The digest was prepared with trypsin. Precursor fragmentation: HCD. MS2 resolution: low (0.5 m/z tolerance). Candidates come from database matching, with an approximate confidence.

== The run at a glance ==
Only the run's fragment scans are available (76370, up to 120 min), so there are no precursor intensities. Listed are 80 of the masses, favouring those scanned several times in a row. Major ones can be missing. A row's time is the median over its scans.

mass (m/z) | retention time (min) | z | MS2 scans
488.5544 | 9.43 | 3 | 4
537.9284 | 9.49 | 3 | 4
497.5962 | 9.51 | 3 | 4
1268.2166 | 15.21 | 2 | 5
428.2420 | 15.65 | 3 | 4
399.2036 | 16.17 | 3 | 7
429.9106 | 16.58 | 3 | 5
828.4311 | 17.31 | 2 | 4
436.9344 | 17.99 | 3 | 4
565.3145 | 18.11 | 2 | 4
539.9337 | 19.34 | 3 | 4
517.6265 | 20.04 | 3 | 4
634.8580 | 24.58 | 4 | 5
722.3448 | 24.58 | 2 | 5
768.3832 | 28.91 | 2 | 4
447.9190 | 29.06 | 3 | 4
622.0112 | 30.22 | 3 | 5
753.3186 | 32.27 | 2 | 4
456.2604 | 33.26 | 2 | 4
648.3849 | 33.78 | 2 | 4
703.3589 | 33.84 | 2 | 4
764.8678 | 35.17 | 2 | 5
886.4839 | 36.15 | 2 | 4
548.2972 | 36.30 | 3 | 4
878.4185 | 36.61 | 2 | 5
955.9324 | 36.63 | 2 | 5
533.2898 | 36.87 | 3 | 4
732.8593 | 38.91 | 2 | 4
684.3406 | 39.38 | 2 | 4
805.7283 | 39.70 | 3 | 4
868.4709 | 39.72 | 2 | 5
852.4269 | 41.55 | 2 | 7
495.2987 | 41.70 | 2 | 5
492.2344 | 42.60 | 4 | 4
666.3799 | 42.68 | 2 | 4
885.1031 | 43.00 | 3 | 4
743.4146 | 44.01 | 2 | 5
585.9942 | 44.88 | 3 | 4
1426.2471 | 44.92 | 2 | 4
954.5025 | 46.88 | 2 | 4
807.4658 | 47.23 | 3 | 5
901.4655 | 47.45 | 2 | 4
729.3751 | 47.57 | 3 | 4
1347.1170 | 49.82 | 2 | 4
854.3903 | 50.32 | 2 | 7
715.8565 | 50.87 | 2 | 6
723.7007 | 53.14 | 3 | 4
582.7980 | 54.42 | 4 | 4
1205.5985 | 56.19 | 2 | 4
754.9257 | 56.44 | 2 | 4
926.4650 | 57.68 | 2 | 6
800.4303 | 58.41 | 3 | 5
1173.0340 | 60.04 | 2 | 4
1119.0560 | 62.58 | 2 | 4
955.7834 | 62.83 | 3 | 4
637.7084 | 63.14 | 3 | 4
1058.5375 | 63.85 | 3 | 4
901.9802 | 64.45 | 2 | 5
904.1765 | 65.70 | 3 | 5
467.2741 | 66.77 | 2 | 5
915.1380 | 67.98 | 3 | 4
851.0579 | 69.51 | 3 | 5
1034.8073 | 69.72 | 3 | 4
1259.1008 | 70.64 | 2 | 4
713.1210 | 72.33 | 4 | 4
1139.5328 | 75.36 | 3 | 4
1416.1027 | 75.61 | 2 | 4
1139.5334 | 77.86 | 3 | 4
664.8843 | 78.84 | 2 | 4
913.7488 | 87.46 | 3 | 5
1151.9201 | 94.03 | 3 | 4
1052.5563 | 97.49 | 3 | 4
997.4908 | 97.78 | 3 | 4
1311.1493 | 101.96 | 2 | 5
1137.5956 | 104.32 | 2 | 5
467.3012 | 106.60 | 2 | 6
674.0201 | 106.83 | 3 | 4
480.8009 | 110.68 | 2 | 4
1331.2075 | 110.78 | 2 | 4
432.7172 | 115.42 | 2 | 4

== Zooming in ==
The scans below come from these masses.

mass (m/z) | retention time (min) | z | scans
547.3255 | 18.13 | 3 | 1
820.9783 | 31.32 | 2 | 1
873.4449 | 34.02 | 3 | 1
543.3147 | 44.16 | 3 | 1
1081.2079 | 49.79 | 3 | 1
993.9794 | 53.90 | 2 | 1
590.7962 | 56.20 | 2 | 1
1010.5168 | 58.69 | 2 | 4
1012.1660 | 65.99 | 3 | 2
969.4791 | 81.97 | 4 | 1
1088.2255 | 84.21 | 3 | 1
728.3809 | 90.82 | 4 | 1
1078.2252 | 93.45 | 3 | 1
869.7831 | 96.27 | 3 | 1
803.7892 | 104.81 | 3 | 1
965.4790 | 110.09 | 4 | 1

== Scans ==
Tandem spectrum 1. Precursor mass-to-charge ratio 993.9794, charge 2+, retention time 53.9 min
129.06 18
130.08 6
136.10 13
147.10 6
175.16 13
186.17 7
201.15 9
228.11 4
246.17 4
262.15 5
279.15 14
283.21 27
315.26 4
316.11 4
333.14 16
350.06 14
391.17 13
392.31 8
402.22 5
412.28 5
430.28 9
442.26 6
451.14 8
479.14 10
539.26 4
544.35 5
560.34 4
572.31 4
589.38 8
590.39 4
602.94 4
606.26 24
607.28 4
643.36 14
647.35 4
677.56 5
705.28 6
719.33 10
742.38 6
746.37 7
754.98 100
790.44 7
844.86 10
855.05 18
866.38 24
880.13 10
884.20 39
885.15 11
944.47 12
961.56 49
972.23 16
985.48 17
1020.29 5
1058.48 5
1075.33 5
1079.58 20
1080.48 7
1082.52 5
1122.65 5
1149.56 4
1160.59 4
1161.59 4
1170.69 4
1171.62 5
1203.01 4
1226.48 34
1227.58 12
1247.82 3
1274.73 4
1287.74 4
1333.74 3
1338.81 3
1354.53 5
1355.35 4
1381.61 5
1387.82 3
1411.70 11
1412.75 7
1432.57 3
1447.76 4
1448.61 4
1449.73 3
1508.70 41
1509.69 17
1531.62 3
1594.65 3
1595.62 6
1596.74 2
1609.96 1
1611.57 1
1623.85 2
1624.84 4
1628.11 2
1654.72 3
Best candidate: YDAEPGKFNVFIGTDSAR - 99%
Fragment matches: 175.16 is y1 | 246.17 is y2 | 333.14 is y3 | 606.26 is y6 | 719.33 is y7 | 866.38 is y8 | 1079.58 is y10 | 1226.48 is y11 | 1411.70 is y13 | 1508.70 is y14 | 754.98 is y14++ | 855.05 is y16++ | 279.15 is b2 | 350.06 is b3 | 479.14 is b4 | 1381.61 is b12 | 1654.72 is b15 | 228.11 is y2-H2O | 316.11 is y3-NH3 | 451.14 is a4 | 607.28 is y6 13C | 1080.48 is y10 13C | 1227.58 is y11 13C | 1412.75 is y13 13C | 1509.69 is y14 13C

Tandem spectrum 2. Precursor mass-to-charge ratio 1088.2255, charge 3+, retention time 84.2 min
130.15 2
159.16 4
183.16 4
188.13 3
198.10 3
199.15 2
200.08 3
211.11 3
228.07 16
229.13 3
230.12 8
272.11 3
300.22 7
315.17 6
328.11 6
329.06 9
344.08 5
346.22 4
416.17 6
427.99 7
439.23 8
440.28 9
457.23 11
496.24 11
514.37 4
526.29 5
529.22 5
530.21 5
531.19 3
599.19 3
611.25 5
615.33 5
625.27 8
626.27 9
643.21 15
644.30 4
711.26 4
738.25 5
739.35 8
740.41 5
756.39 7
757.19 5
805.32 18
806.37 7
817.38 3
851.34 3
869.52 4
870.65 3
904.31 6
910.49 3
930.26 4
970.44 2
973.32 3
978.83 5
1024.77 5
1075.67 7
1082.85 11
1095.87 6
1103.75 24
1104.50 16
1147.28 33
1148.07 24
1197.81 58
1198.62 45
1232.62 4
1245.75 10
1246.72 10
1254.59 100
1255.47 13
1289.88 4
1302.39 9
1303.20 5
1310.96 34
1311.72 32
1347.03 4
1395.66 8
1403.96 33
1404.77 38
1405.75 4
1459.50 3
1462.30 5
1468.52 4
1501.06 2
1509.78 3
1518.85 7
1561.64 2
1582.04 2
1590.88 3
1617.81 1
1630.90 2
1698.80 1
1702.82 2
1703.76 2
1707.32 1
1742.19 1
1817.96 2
Best candidate: INTQWLLTSGTTEANAWK(me3)STLVGHDTFTK - 75%; alternatively something unlisted - 25%
Fragment matches: 198.10 is y3++ | 496.24 is y4 | 611.25 is y5 | 805.32 is y7 | 904.31 is y8 | 1561.64 is y13 | 1817.96 is y16 | 1103.75 is y20++ | 1147.28 is y21++ | 1197.81 is y22++ | 1254.59 is y23++ | 1310.96 is y24++ | 1403.96 is y25++ | 228.07 is b2 | 329.06 is b3 | 457.23 is b4 | 643.21 is b5 | 756.39 is b6 | 869.52 is b7 | 970.44 is b8 | 1630.90 is b15 | 230.12 is y2-H2O | 1302.39 is y24-NH3++ | 211.11 is b2-NH3 | 439.23 is b4-H2O | 440.28 is b4-NH3 | 625.27 is b5-H2O | 626.27 is b5-NH3 | 738.25 is b6-H2O | 739.35 is b6-NH3 | 200.08 is a2 | 159.16 is immonium W | 644.30 is b5 13C | 806.37 is y7 13C | 870.65 is b7 13C

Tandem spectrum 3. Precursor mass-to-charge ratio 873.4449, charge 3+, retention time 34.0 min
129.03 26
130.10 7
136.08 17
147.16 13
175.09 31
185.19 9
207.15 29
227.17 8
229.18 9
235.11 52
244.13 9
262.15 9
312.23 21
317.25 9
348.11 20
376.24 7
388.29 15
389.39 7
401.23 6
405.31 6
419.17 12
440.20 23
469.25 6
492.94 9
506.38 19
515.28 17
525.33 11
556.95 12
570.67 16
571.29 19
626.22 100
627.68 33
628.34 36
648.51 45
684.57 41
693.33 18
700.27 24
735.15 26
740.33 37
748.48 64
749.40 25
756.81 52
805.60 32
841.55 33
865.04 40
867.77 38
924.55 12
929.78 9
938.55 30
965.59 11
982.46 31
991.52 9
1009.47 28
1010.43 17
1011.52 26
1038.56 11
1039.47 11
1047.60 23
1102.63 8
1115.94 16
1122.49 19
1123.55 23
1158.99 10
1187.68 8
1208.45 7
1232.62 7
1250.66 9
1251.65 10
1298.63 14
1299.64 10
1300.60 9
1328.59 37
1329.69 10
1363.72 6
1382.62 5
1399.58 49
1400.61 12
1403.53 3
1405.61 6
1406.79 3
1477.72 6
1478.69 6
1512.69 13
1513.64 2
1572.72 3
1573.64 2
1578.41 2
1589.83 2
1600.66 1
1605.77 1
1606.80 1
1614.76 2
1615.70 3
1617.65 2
Best candidate: VRNNEFNHEN(deam)LQLGINEAHALGK - 35%; alternatively VRNNEFNHENLQLGINEAHALGK selected as M+1 - 25%; alternatively VRNNEFN(deam)HENLQLGINEAHALGK - 10%; alternatively VRN(deam)NEFNHENLQLGINEAHALGK - 10%; alternatively something unlisted - 20%
Fragment matches, taking the likeliest candidate: 147.16 is y1 | 317.25 is y3 | 388.29 is y4 | 525.33 is y5 | 1009.47 is y10 | 1250.66 is y12 | 626.22 is y12++ | 1363.72 is y13 | 929.78 is y17++ | 1011.52 is b8 | 506.38 is b8++ | 570.67 is b9++ | 628.34 is b10++ | 684.57 is b11++ | 805.60 is b13++ | 1047.60 is b18++ | 1208.45 is b21++ | 991.52 is y10-H2O | 1232.62 is y12-H2O | 1589.83 is y15-H2O | 1123.55 is b9-NH3 | 938.55 is b16-H2O++ | 1038.56 is b18-H2O++ | 129.03 is y1-H2O or b2++ | 1122.49 is y11 or b9-H2O | 867.77 is prec-H2O+++ | 1010.43 is y10 13C

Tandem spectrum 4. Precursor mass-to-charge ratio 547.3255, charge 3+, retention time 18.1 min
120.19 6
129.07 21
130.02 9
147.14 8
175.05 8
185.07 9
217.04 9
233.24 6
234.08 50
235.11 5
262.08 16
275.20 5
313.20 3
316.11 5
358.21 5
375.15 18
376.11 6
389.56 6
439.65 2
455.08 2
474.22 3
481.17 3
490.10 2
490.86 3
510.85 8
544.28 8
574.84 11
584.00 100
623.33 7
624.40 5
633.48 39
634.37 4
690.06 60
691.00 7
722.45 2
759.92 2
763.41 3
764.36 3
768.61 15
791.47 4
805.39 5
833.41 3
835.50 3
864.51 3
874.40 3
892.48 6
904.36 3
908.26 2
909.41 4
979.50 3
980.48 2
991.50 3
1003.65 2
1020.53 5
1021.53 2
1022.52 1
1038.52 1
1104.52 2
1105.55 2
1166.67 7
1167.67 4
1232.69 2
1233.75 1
Best candidate: NFLVPQGK(ac)AVPATKK - 80%; alternatively something unlisted - 20%
Fragment matches: 147.14 is y1 | 275.20 is y2 | 544.28 is y5 | 1166.67 is y11 | 584.00 is y11++ | 633.48 is y12++ | 690.06 is y13++ | 763.41 is y14++ | 262.08 is b2 | 375.15 is b3 | 474.22 is b4 | 129.07 is y1-H2O | 574.84 is y11-H2O++ | 909.41 is b8-NH3 | 979.50 is b9-H2O | 234.08 is a2 | 1167.67 is y11 13C

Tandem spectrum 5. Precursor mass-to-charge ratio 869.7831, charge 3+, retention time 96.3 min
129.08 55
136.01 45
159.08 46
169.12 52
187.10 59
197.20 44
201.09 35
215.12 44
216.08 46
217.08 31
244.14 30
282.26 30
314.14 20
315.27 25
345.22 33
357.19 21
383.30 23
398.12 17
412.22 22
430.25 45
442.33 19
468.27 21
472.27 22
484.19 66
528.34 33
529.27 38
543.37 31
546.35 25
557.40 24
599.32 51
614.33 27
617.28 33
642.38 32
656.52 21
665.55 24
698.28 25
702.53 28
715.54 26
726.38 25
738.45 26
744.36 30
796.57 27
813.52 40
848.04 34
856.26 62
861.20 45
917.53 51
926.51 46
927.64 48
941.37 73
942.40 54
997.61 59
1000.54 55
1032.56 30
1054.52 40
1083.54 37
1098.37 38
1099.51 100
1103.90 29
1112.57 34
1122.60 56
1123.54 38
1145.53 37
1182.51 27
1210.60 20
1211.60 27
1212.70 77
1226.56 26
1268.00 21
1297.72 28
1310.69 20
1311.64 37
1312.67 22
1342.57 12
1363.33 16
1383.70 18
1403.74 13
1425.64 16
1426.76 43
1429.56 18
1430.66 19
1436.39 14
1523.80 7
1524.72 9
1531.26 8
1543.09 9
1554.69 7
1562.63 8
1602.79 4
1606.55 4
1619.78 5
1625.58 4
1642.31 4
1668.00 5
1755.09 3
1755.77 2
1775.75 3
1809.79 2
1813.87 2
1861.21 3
Best candidate: TDRIQALAGWIAEQIGADVN(deam)HATR - 98%
Fragment matches: 484.19 is y4 | 599.32 is y5 | 698.28 is y6 | 813.52 is y7 | 941.37 is y9 | 1054.52 is y10 | 1182.51 is y11 | 1311.64 is y12 | 656.52 is y12++ | 1809.79 is y17 | 997.61 is y19++ | 665.55 is y19+++ | 187.10 is b3++ | 614.33 is b5 | 926.51 is b9 | 1112.57 is b10 | 1425.64 is b13 | 468.27 is b4-H2O | 345.22 is a3 | 159.08 is immonium W | 942.40 is y9 13C | 1312.67 is y12 13C

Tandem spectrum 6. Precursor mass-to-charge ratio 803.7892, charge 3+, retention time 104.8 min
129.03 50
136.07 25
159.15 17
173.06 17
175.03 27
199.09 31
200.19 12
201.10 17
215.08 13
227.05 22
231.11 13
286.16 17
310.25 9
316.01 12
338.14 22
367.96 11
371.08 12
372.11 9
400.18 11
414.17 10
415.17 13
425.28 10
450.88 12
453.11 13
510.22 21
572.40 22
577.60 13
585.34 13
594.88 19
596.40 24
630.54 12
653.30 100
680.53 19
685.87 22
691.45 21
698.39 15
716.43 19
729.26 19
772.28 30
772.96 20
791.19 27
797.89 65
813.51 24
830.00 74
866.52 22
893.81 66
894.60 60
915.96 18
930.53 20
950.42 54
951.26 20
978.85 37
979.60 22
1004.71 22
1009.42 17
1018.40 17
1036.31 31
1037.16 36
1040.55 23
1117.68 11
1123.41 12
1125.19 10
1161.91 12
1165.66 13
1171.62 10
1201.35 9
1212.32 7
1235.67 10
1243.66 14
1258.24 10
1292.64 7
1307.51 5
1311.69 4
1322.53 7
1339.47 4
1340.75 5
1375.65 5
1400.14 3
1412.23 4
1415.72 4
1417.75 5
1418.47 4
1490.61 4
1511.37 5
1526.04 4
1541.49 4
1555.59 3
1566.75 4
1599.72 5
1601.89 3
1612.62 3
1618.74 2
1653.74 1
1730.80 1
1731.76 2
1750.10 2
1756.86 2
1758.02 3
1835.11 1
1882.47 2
Best candidate: (pyro)-QLIDGIKDLAVQYRDIPLLSR - 99%
Fragment matches: 175.03 is y1 | 585.34 is y5 | 698.39 is y6 | 813.51 is y7 | 680.53 is y11++ | 772.28 is y13++ | 830.00 is y14++ | 893.81 is y15++ | 596.40 is y15+++ | 950.42 is y16++ | 978.85 is y17++ | 653.30 is y17+++ | 1036.31 is y18++ | 691.45 is y18+++ | 729.26 is y19+++ | 338.14 is b3 | 453.11 is b4 | 510.22 is b5 | 866.52 is b8 | 979.60 is b9 | 1018.40 is b18++ | 1243.66 is y10-NH3 | 630.54 is b12-H2O++ | 310.25 is a3 | 425.28 is a4 | 797.89 is prec-H2O+++ | 136.07 is immonium Y

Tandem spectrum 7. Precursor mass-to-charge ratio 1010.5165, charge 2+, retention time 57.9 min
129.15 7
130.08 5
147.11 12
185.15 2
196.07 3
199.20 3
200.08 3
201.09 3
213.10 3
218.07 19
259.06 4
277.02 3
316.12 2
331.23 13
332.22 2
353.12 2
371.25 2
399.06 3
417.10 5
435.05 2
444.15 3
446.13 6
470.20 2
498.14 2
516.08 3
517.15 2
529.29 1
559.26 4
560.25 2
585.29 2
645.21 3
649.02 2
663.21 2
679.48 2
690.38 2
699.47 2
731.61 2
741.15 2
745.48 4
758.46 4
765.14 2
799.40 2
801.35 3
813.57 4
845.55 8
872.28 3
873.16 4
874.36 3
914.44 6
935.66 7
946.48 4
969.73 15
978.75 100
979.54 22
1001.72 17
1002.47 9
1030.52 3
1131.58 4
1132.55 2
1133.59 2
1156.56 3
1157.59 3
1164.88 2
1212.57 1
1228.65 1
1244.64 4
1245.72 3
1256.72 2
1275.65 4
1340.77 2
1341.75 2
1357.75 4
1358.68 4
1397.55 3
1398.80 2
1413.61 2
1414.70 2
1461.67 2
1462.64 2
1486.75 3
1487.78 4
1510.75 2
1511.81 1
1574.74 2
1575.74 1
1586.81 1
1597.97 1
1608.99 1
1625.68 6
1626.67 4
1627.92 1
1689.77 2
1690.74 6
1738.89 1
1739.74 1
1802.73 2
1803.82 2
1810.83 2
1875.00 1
Best candidate: EM(ox)GTVELLTREGEIDIAK - 99%
Fragment matches: 147.11 is y1 | 218.07 is y2 | 331.23 is y3 | 446.13 is y4 | 559.26 is y5 | 745.48 is y7 | 1030.52 is y9 | 1131.58 is y10 | 1244.64 is y11 | 1357.75 is y12 | 679.48 is y12++ | 1486.75 is y13 | 277.02 is b2 | 435.05 is b4 | 663.21 is b6 | 1275.65 is b11 | 1461.67 is b13 | 1574.74 is b14 | 1689.77 is b15 | 845.55 is b15++ | 129.15 is y1-H2O | 200.08 is y2-H2O | 1340.77 is y12-NH3 | 259.06 is b2-H2O | 316.12 is b3-H2O | 417.10 is b4-H2O | 645.21 is b6-H2O | 758.46 is b7-H2O | 1001.72 is prec-H2O++ | 1002.47 is prec-NH3++ | 1132.55 is y10 13C | 1245.72 is y11 13C | 1341.75 is y12-NH3 13C | 1462.64 is b13 13C | 1575.74 is b14 13C

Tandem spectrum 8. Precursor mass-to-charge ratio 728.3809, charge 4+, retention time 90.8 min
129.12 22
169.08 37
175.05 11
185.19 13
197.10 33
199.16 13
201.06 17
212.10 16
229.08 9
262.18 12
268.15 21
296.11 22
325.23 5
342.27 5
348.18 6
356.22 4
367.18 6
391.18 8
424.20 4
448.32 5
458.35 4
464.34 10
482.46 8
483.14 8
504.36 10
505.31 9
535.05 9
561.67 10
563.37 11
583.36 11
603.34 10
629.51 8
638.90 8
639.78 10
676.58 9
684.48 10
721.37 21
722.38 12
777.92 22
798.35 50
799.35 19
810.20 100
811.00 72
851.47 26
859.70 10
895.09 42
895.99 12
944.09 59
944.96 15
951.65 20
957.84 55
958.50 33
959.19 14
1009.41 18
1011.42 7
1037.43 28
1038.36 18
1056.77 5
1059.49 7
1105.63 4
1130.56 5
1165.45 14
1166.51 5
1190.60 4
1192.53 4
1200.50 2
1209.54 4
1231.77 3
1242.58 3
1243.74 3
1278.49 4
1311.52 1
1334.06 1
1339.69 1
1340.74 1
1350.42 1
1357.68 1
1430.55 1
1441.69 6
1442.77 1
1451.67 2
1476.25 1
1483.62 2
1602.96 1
Best candidate: DLLREGNPNLSFIYLKGDFDVIESR - 99%
Fragment matches: 175.05 is y1 | 262.18 is y2 | 391.18 is y3 | 504.36 is y4 | 603.34 is y5 | 1037.43 is y9 | 1165.45 is y10 | 583.36 is y10++ | 1278.49 is y11 | 639.78 is y11++ | 1441.69 is y12 | 721.37 is y12++ | 777.92 is y13++ | 851.47 is y14++ | 895.09 is y15++ | 951.65 is y16++ | 229.08 is b2 | 342.27 is b3 | 798.35 is b7 | 448.32 is b8++ | 1009.41 is b9 | 561.67 is b10++ | 1209.54 is b11 | 1192.53 is b11-NH3 | 201.06 is a2 | 799.35 is b7 13C | 1038.36 is y9 13C | 1166.51 is y10 13C | 1442.77 is y12 13C

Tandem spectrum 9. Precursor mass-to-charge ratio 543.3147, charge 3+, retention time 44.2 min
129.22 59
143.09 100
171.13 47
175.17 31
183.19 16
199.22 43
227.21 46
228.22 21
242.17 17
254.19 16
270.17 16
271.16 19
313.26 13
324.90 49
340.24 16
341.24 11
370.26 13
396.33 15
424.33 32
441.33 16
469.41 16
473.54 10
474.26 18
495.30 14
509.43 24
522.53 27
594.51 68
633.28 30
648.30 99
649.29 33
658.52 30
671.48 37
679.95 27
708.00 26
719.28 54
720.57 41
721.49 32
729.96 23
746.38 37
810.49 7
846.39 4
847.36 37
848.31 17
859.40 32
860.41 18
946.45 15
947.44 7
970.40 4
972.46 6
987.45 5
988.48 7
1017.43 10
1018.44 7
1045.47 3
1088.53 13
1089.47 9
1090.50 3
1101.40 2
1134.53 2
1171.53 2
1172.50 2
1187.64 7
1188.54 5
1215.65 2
Best candidate: GIVK(carb)VAAVKAPGFGDR - 90%
Fragment matches: 175.17 is y1 | 648.30 is y6 | 324.90 is y6++ | 719.28 is y7 | 847.36 is y8 | 424.33 is y8++ | 946.45 is y9 | 473.54 is y9++ | 1017.43 is y10 | 509.43 is y10++ | 340.24 is y10+++ | 1088.53 is y11 | 1187.64 is y12 | 594.51 is y12++ | 679.95 is y13++ | 171.13 is b2 | 270.17 is b3 | 441.33 is b4 | 271.16 is b5++ | 1134.53 is b12 | 143.09 is a2 | 242.17 is a3 | 649.29 is y6 13C | 848.31 is y8 13C | 947.44 is y9 13C | 1018.44 is y10 13C | 1089.47 is y11 13C | 1188.54 is y12 13C

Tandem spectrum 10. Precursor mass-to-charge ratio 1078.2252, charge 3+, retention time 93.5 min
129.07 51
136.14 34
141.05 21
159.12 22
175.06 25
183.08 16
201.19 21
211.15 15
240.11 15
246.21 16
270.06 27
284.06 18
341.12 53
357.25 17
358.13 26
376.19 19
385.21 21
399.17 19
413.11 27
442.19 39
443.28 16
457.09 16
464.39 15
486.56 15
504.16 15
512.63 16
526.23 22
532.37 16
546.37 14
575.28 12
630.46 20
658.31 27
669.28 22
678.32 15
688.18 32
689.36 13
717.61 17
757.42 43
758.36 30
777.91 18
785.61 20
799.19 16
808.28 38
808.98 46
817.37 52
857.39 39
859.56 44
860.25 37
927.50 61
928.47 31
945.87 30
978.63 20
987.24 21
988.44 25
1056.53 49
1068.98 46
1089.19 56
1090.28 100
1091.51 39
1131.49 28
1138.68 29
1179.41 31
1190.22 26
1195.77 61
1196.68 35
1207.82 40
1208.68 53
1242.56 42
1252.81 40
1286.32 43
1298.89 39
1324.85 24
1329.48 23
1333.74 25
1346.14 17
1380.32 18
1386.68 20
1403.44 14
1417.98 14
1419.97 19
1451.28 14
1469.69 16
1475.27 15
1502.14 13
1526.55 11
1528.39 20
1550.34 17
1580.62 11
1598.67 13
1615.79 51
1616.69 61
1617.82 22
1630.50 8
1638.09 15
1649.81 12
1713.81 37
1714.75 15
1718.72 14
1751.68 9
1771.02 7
Best candidate: KMDVTIEPSEEPLFPADELYGIVGANLKR selected as M+1 - 80%; alternatively something unlisted - 20%
Fragment matches: 175.06 is y1 | 658.31 is y6 | 757.42 is y7 | 927.50 is y9 | 464.39 is y9++ | 1615.79 is y15 | 808.28 is y15++ | 987.24 is y18++ | 1207.82 is y22++ | 1329.48 is y24++ | 575.28 is b5 | 688.18 is b6 | 817.37 is b7 | 630.46 is b11++ | 1469.69 is b13 | 1616.69 is b14 | 1713.81 is b15 | 857.39 is b15++ | 399.17 is y3-NH3 | 358.13 is b3-NH3 | 1598.67 is b14-H2O | 136.14 is immonium Y | 689.36 is b6 13C | 928.47 is y9 13C | 1617.82 is b14 13C | 1714.75 is b15 13C

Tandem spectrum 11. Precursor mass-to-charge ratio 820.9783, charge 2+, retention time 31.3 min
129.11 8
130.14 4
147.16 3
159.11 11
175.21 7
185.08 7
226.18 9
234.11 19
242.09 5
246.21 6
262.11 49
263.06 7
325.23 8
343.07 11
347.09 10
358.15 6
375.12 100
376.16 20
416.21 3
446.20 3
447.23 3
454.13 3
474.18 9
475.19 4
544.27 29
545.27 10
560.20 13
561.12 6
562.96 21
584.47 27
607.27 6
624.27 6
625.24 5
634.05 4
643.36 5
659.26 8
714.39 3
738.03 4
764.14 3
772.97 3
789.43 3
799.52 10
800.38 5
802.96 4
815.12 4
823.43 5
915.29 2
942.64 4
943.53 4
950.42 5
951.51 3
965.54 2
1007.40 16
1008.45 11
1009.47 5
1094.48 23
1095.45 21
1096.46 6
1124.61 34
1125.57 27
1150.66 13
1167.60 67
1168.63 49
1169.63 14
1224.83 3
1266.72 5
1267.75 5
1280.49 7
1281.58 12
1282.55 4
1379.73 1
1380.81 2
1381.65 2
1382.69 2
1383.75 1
Best candidate: NFLVPQGK(carb)AVPATKK - 85%; alternatively something unlisted - 15%
Fragment matches: 147.16 is y1 | 376.16 is y3 | 447.23 is y4 | 544.27 is y5 | 643.36 is y6 | 714.39 is y7 | 942.64 is y9 | 1167.60 is y11 | 584.47 is y11++ | 1266.72 is y12 | 634.05 is y12++ | 1379.73 is y13 | 262.11 is b2 | 375.12 is b3 | 474.18 is b4 | 129.11 is y1-H2O | 1150.66 is y11-NH3 | 234.11 is a2 | 347.09 is a3 | 446.20 is a4 | 475.19 is b4 13C | 545.27 is y5 13C | 1168.63 is y11 13C | 1267.75 is y12 13C

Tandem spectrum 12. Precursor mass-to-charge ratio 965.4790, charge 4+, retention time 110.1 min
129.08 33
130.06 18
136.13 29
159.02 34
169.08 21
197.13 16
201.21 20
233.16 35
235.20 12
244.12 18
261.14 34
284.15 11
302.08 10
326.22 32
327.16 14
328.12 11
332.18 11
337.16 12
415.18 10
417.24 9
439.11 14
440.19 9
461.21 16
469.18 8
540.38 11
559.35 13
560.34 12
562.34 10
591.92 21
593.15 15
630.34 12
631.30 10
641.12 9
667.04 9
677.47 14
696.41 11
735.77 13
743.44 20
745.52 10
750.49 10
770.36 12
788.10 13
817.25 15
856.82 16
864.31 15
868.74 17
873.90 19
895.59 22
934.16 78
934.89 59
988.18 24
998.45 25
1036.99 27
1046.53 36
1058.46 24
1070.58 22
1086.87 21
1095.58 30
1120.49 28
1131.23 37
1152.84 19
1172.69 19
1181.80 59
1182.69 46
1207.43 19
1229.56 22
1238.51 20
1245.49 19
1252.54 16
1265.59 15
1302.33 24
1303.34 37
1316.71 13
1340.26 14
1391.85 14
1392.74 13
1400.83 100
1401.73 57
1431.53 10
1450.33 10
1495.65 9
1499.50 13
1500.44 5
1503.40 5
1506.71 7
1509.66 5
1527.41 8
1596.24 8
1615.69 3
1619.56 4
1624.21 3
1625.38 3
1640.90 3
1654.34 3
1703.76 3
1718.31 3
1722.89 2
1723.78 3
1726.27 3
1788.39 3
Best candidate: FLAETDQGPVPVEITAVEDDHVVVDGNHMLAGQNLK selected as M+1 - 50%; alternatively FLAETDQ(deam)GPVPVEITAVEDDHVVVDGNHMLAGQNLK - 5%; alternatively something unlisted - 45%
Fragment matches, taking the likeliest candidate: 559.35 is y5 | 630.34 is y6 | 743.44 is y7 | 591.92 is y11++ | 1495.65 is y14 | 1095.58 is y20++ | 1131.23 is y21++ | 1181.80 is y22++ | 1400.83 is y26++ | 934.16 is y26+++ | 1450.33 is y27++ | 1527.41 is y29++ | 261.14 is b2 | 332.18 is b3 | 461.21 is b4 | 562.34 is b5 | 677.47 is b6 | 1058.46 is b10 | 129.08 is y1-H2O | 1391.85 is y26-H2O++ | 233.16 is a2

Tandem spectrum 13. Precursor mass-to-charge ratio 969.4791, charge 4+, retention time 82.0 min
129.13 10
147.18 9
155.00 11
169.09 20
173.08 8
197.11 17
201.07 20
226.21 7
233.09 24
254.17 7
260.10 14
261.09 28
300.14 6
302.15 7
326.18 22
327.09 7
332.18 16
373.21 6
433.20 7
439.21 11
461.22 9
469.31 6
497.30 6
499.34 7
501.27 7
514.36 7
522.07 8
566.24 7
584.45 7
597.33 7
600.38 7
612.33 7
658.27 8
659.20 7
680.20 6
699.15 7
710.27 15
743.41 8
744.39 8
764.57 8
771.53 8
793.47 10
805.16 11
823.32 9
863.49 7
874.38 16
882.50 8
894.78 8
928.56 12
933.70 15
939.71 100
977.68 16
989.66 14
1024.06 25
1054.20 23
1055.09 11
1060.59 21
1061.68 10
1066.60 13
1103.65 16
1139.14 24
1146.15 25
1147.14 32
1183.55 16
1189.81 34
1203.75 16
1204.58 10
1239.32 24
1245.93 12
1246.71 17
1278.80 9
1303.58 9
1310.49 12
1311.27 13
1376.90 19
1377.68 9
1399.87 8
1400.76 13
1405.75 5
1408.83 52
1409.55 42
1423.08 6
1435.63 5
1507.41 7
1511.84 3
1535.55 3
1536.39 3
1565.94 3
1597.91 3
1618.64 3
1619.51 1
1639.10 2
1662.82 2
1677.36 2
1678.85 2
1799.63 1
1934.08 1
Best candidate: FLAETDQGPVPVEITAVEDDHVVVDGNHM(ox)LAGQNLK selected as M+1 - 80%; alternatively FLAETDQ(deam)GPVPVEITAVEDDHVVVDGNHM(ox)LAGQNLK - 5%; alternatively something unlisted - 15%
Fragment matches, taking the likeliest candidate: 147.18 is y1 | 260.10 is y2 | 743.41 is y7 | 514.36 is y9++ | 1511.84 is y14 | 989.66 is y18++ | 1054.20 is y19++ | 1103.65 is y20++ | 1139.14 is y21++ | 1189.81 is y22++ | 793.47 is y22+++ | 1245.93 is y23++ | 1310.49 is y24++ | 1408.83 is y26++ | 939.71 is y26+++ | 1535.55 is y29++ | 1024.06 is y29+++ | 1066.60 is y30+++ | 261.09 is b2 | 332.18 is b3 | 461.22 is b4 | 1597.91 is b15 | 129.13 is y1-H2O | 612.33 is y6-H2O | 1399.87 is y26-H2O++ | 233.09 is a2 | 433.20 is a4 | 874.38 is y24+++ or y16++

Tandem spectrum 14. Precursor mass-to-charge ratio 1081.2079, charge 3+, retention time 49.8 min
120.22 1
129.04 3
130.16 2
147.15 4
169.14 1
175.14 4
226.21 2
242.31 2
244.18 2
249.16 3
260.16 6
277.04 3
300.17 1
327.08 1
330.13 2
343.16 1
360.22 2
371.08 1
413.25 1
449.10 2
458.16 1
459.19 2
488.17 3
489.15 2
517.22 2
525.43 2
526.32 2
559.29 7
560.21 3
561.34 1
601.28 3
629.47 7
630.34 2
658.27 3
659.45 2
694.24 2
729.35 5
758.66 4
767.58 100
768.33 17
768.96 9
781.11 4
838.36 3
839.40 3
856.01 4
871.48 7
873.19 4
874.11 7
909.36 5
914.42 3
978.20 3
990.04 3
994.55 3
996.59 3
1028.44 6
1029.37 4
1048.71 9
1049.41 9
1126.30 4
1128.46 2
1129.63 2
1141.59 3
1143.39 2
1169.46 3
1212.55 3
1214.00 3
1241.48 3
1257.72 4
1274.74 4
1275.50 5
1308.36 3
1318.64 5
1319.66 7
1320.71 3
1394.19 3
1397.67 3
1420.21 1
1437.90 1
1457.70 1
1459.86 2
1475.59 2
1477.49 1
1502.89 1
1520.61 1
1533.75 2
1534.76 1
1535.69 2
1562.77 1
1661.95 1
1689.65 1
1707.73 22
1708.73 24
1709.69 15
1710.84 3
Best candidate: AGQRVNVIASGDGFSANAEGQALNNAAVAQNAR - 90%
Fragment matches: 175.14 is y1 | 360.22 is y3 | 488.17 is y4 | 559.29 is y5 | 658.27 is y6 | 729.35 is y7 | 914.42 is y9 | 1028.44 is y10 | 1141.59 is y11 | 1212.55 is y12 | 1397.67 is y14 | 129.04 is b2 | 838.36 is b8 | 909.36 is b9 | 996.59 is b10 | 560.21 is y5 13C | 1029.37 is y10 13C

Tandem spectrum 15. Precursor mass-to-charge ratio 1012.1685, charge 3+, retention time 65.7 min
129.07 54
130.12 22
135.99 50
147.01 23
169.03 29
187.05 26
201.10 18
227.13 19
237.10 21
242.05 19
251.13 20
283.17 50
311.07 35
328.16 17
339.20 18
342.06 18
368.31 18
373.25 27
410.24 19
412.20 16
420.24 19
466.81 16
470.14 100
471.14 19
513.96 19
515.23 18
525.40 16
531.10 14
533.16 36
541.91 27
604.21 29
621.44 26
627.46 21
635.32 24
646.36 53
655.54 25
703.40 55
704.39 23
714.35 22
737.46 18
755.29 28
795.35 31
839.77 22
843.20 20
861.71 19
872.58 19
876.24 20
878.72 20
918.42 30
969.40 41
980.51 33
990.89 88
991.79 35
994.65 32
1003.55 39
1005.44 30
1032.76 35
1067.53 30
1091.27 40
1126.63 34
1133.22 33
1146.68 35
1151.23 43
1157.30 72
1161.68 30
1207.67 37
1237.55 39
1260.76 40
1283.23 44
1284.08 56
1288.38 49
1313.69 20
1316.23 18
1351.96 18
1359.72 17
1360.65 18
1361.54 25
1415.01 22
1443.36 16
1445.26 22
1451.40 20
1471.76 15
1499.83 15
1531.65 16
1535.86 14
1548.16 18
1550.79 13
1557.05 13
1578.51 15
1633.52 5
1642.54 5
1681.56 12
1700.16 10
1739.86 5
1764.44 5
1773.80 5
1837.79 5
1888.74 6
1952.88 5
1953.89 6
Best candidate: GRPITM(ox)FIPSDVDNYDDIRTELPPEK - 99%
Fragment matches: 147.01 is y1 | 373.25 is y3 | 187.05 is y3++ | 470.14 is y4 | 969.40 is y8 | 541.91 is y9++ | 795.35 is y13++ | 1003.55 is y17++ | 311.07 is b3 | 525.40 is b5 | 410.24 is b7++ | 466.81 is b8++ | 515.23 is b9++ | 861.71 is b15++ | 1837.79 is b16 | 1952.88 is b17 | 1161.68 is b20++ | 1283.23 is b22++ | 129.07 is y1-H2O | 714.35 is b13-H2O++ | 283.17 is a3 | 135.99 is immonium Y | 471.14 is y4 13C | 1953.89 is b17 13C

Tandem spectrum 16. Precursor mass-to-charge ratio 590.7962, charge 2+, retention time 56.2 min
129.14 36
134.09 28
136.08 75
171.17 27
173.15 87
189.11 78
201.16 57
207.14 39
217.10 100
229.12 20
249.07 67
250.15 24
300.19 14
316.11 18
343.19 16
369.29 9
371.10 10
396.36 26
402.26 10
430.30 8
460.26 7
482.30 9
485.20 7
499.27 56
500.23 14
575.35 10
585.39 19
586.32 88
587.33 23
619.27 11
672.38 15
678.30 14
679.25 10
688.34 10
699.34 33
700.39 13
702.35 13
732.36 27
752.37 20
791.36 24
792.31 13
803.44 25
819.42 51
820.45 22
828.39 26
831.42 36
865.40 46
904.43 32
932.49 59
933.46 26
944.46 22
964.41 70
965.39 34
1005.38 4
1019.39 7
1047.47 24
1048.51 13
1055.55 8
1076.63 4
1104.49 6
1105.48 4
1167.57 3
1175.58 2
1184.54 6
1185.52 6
Best candidate: SEVLRSFLDD - 99%
Fragment matches: 134.09 is y1 | 249.07 is y2 | 752.37 is y6 | 865.40 is y7 | 964.41 is y8 | 217.10 is b2 | 316.11 is b3 | 585.39 is b5 | 672.38 is b6 | 819.42 is b7 | 932.49 is b8 | 1047.47 is b9 | 1076.63 is y9-NH3 | 189.11 is a2 | 820.45 is b7 13C | 933.46 is b8 13C | 965.39 is y8 13C | 1048.51 is b9 13C

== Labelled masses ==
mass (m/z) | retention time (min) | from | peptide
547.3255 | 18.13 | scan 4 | NFLVPQGK(ac)AVPATKK (uncertain)
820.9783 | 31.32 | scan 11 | NFLVPQGK(carb)AVPATKK
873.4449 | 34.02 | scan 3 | VRNNEFNHEN(deam)LQLGINEAHALGK (modification uncertain)
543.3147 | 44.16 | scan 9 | GIVK(carb)VAAVKAPGFGDR
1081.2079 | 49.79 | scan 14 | AGQRVNVIASGDGFSANAEGQALNNAAVAQNAR
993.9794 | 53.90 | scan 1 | YDAEPGKFNVFIGTDSAR
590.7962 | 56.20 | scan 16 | SEVLRSFLDD
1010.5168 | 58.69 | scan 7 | EM(ox)GTVELLTREGEIDIAK
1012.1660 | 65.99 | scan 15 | GRPITM(ox)FIPSDVDNYDDIRTELPPEK
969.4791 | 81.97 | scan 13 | FLAETDQGPVPVEITAVEDDHVVVDGNHM(ox)LAGQNLK selected as M+1 (modification uncertain)
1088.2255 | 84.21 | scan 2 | INTQWLLTSGTTEANAWK(me3)STLVGHDTFTK (uncertain)
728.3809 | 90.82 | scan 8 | DLLREGNPNLSFIYLKGDFDVIESR
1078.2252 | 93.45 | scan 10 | KMDVTIEPSEEPLFPADELYGIVGANLKR selected as M+1 (uncertain)
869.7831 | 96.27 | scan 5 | TDRIQALAGWIAEQIGADVN(deam)HATR
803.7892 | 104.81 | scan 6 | (pyro)-QLIDGIKDLAVQYRDIPLLSR
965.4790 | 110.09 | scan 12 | FLAETDQGPVPVEITAVEDDHVVVDGNHMLAGQNLK selected as M+1 (uncertain)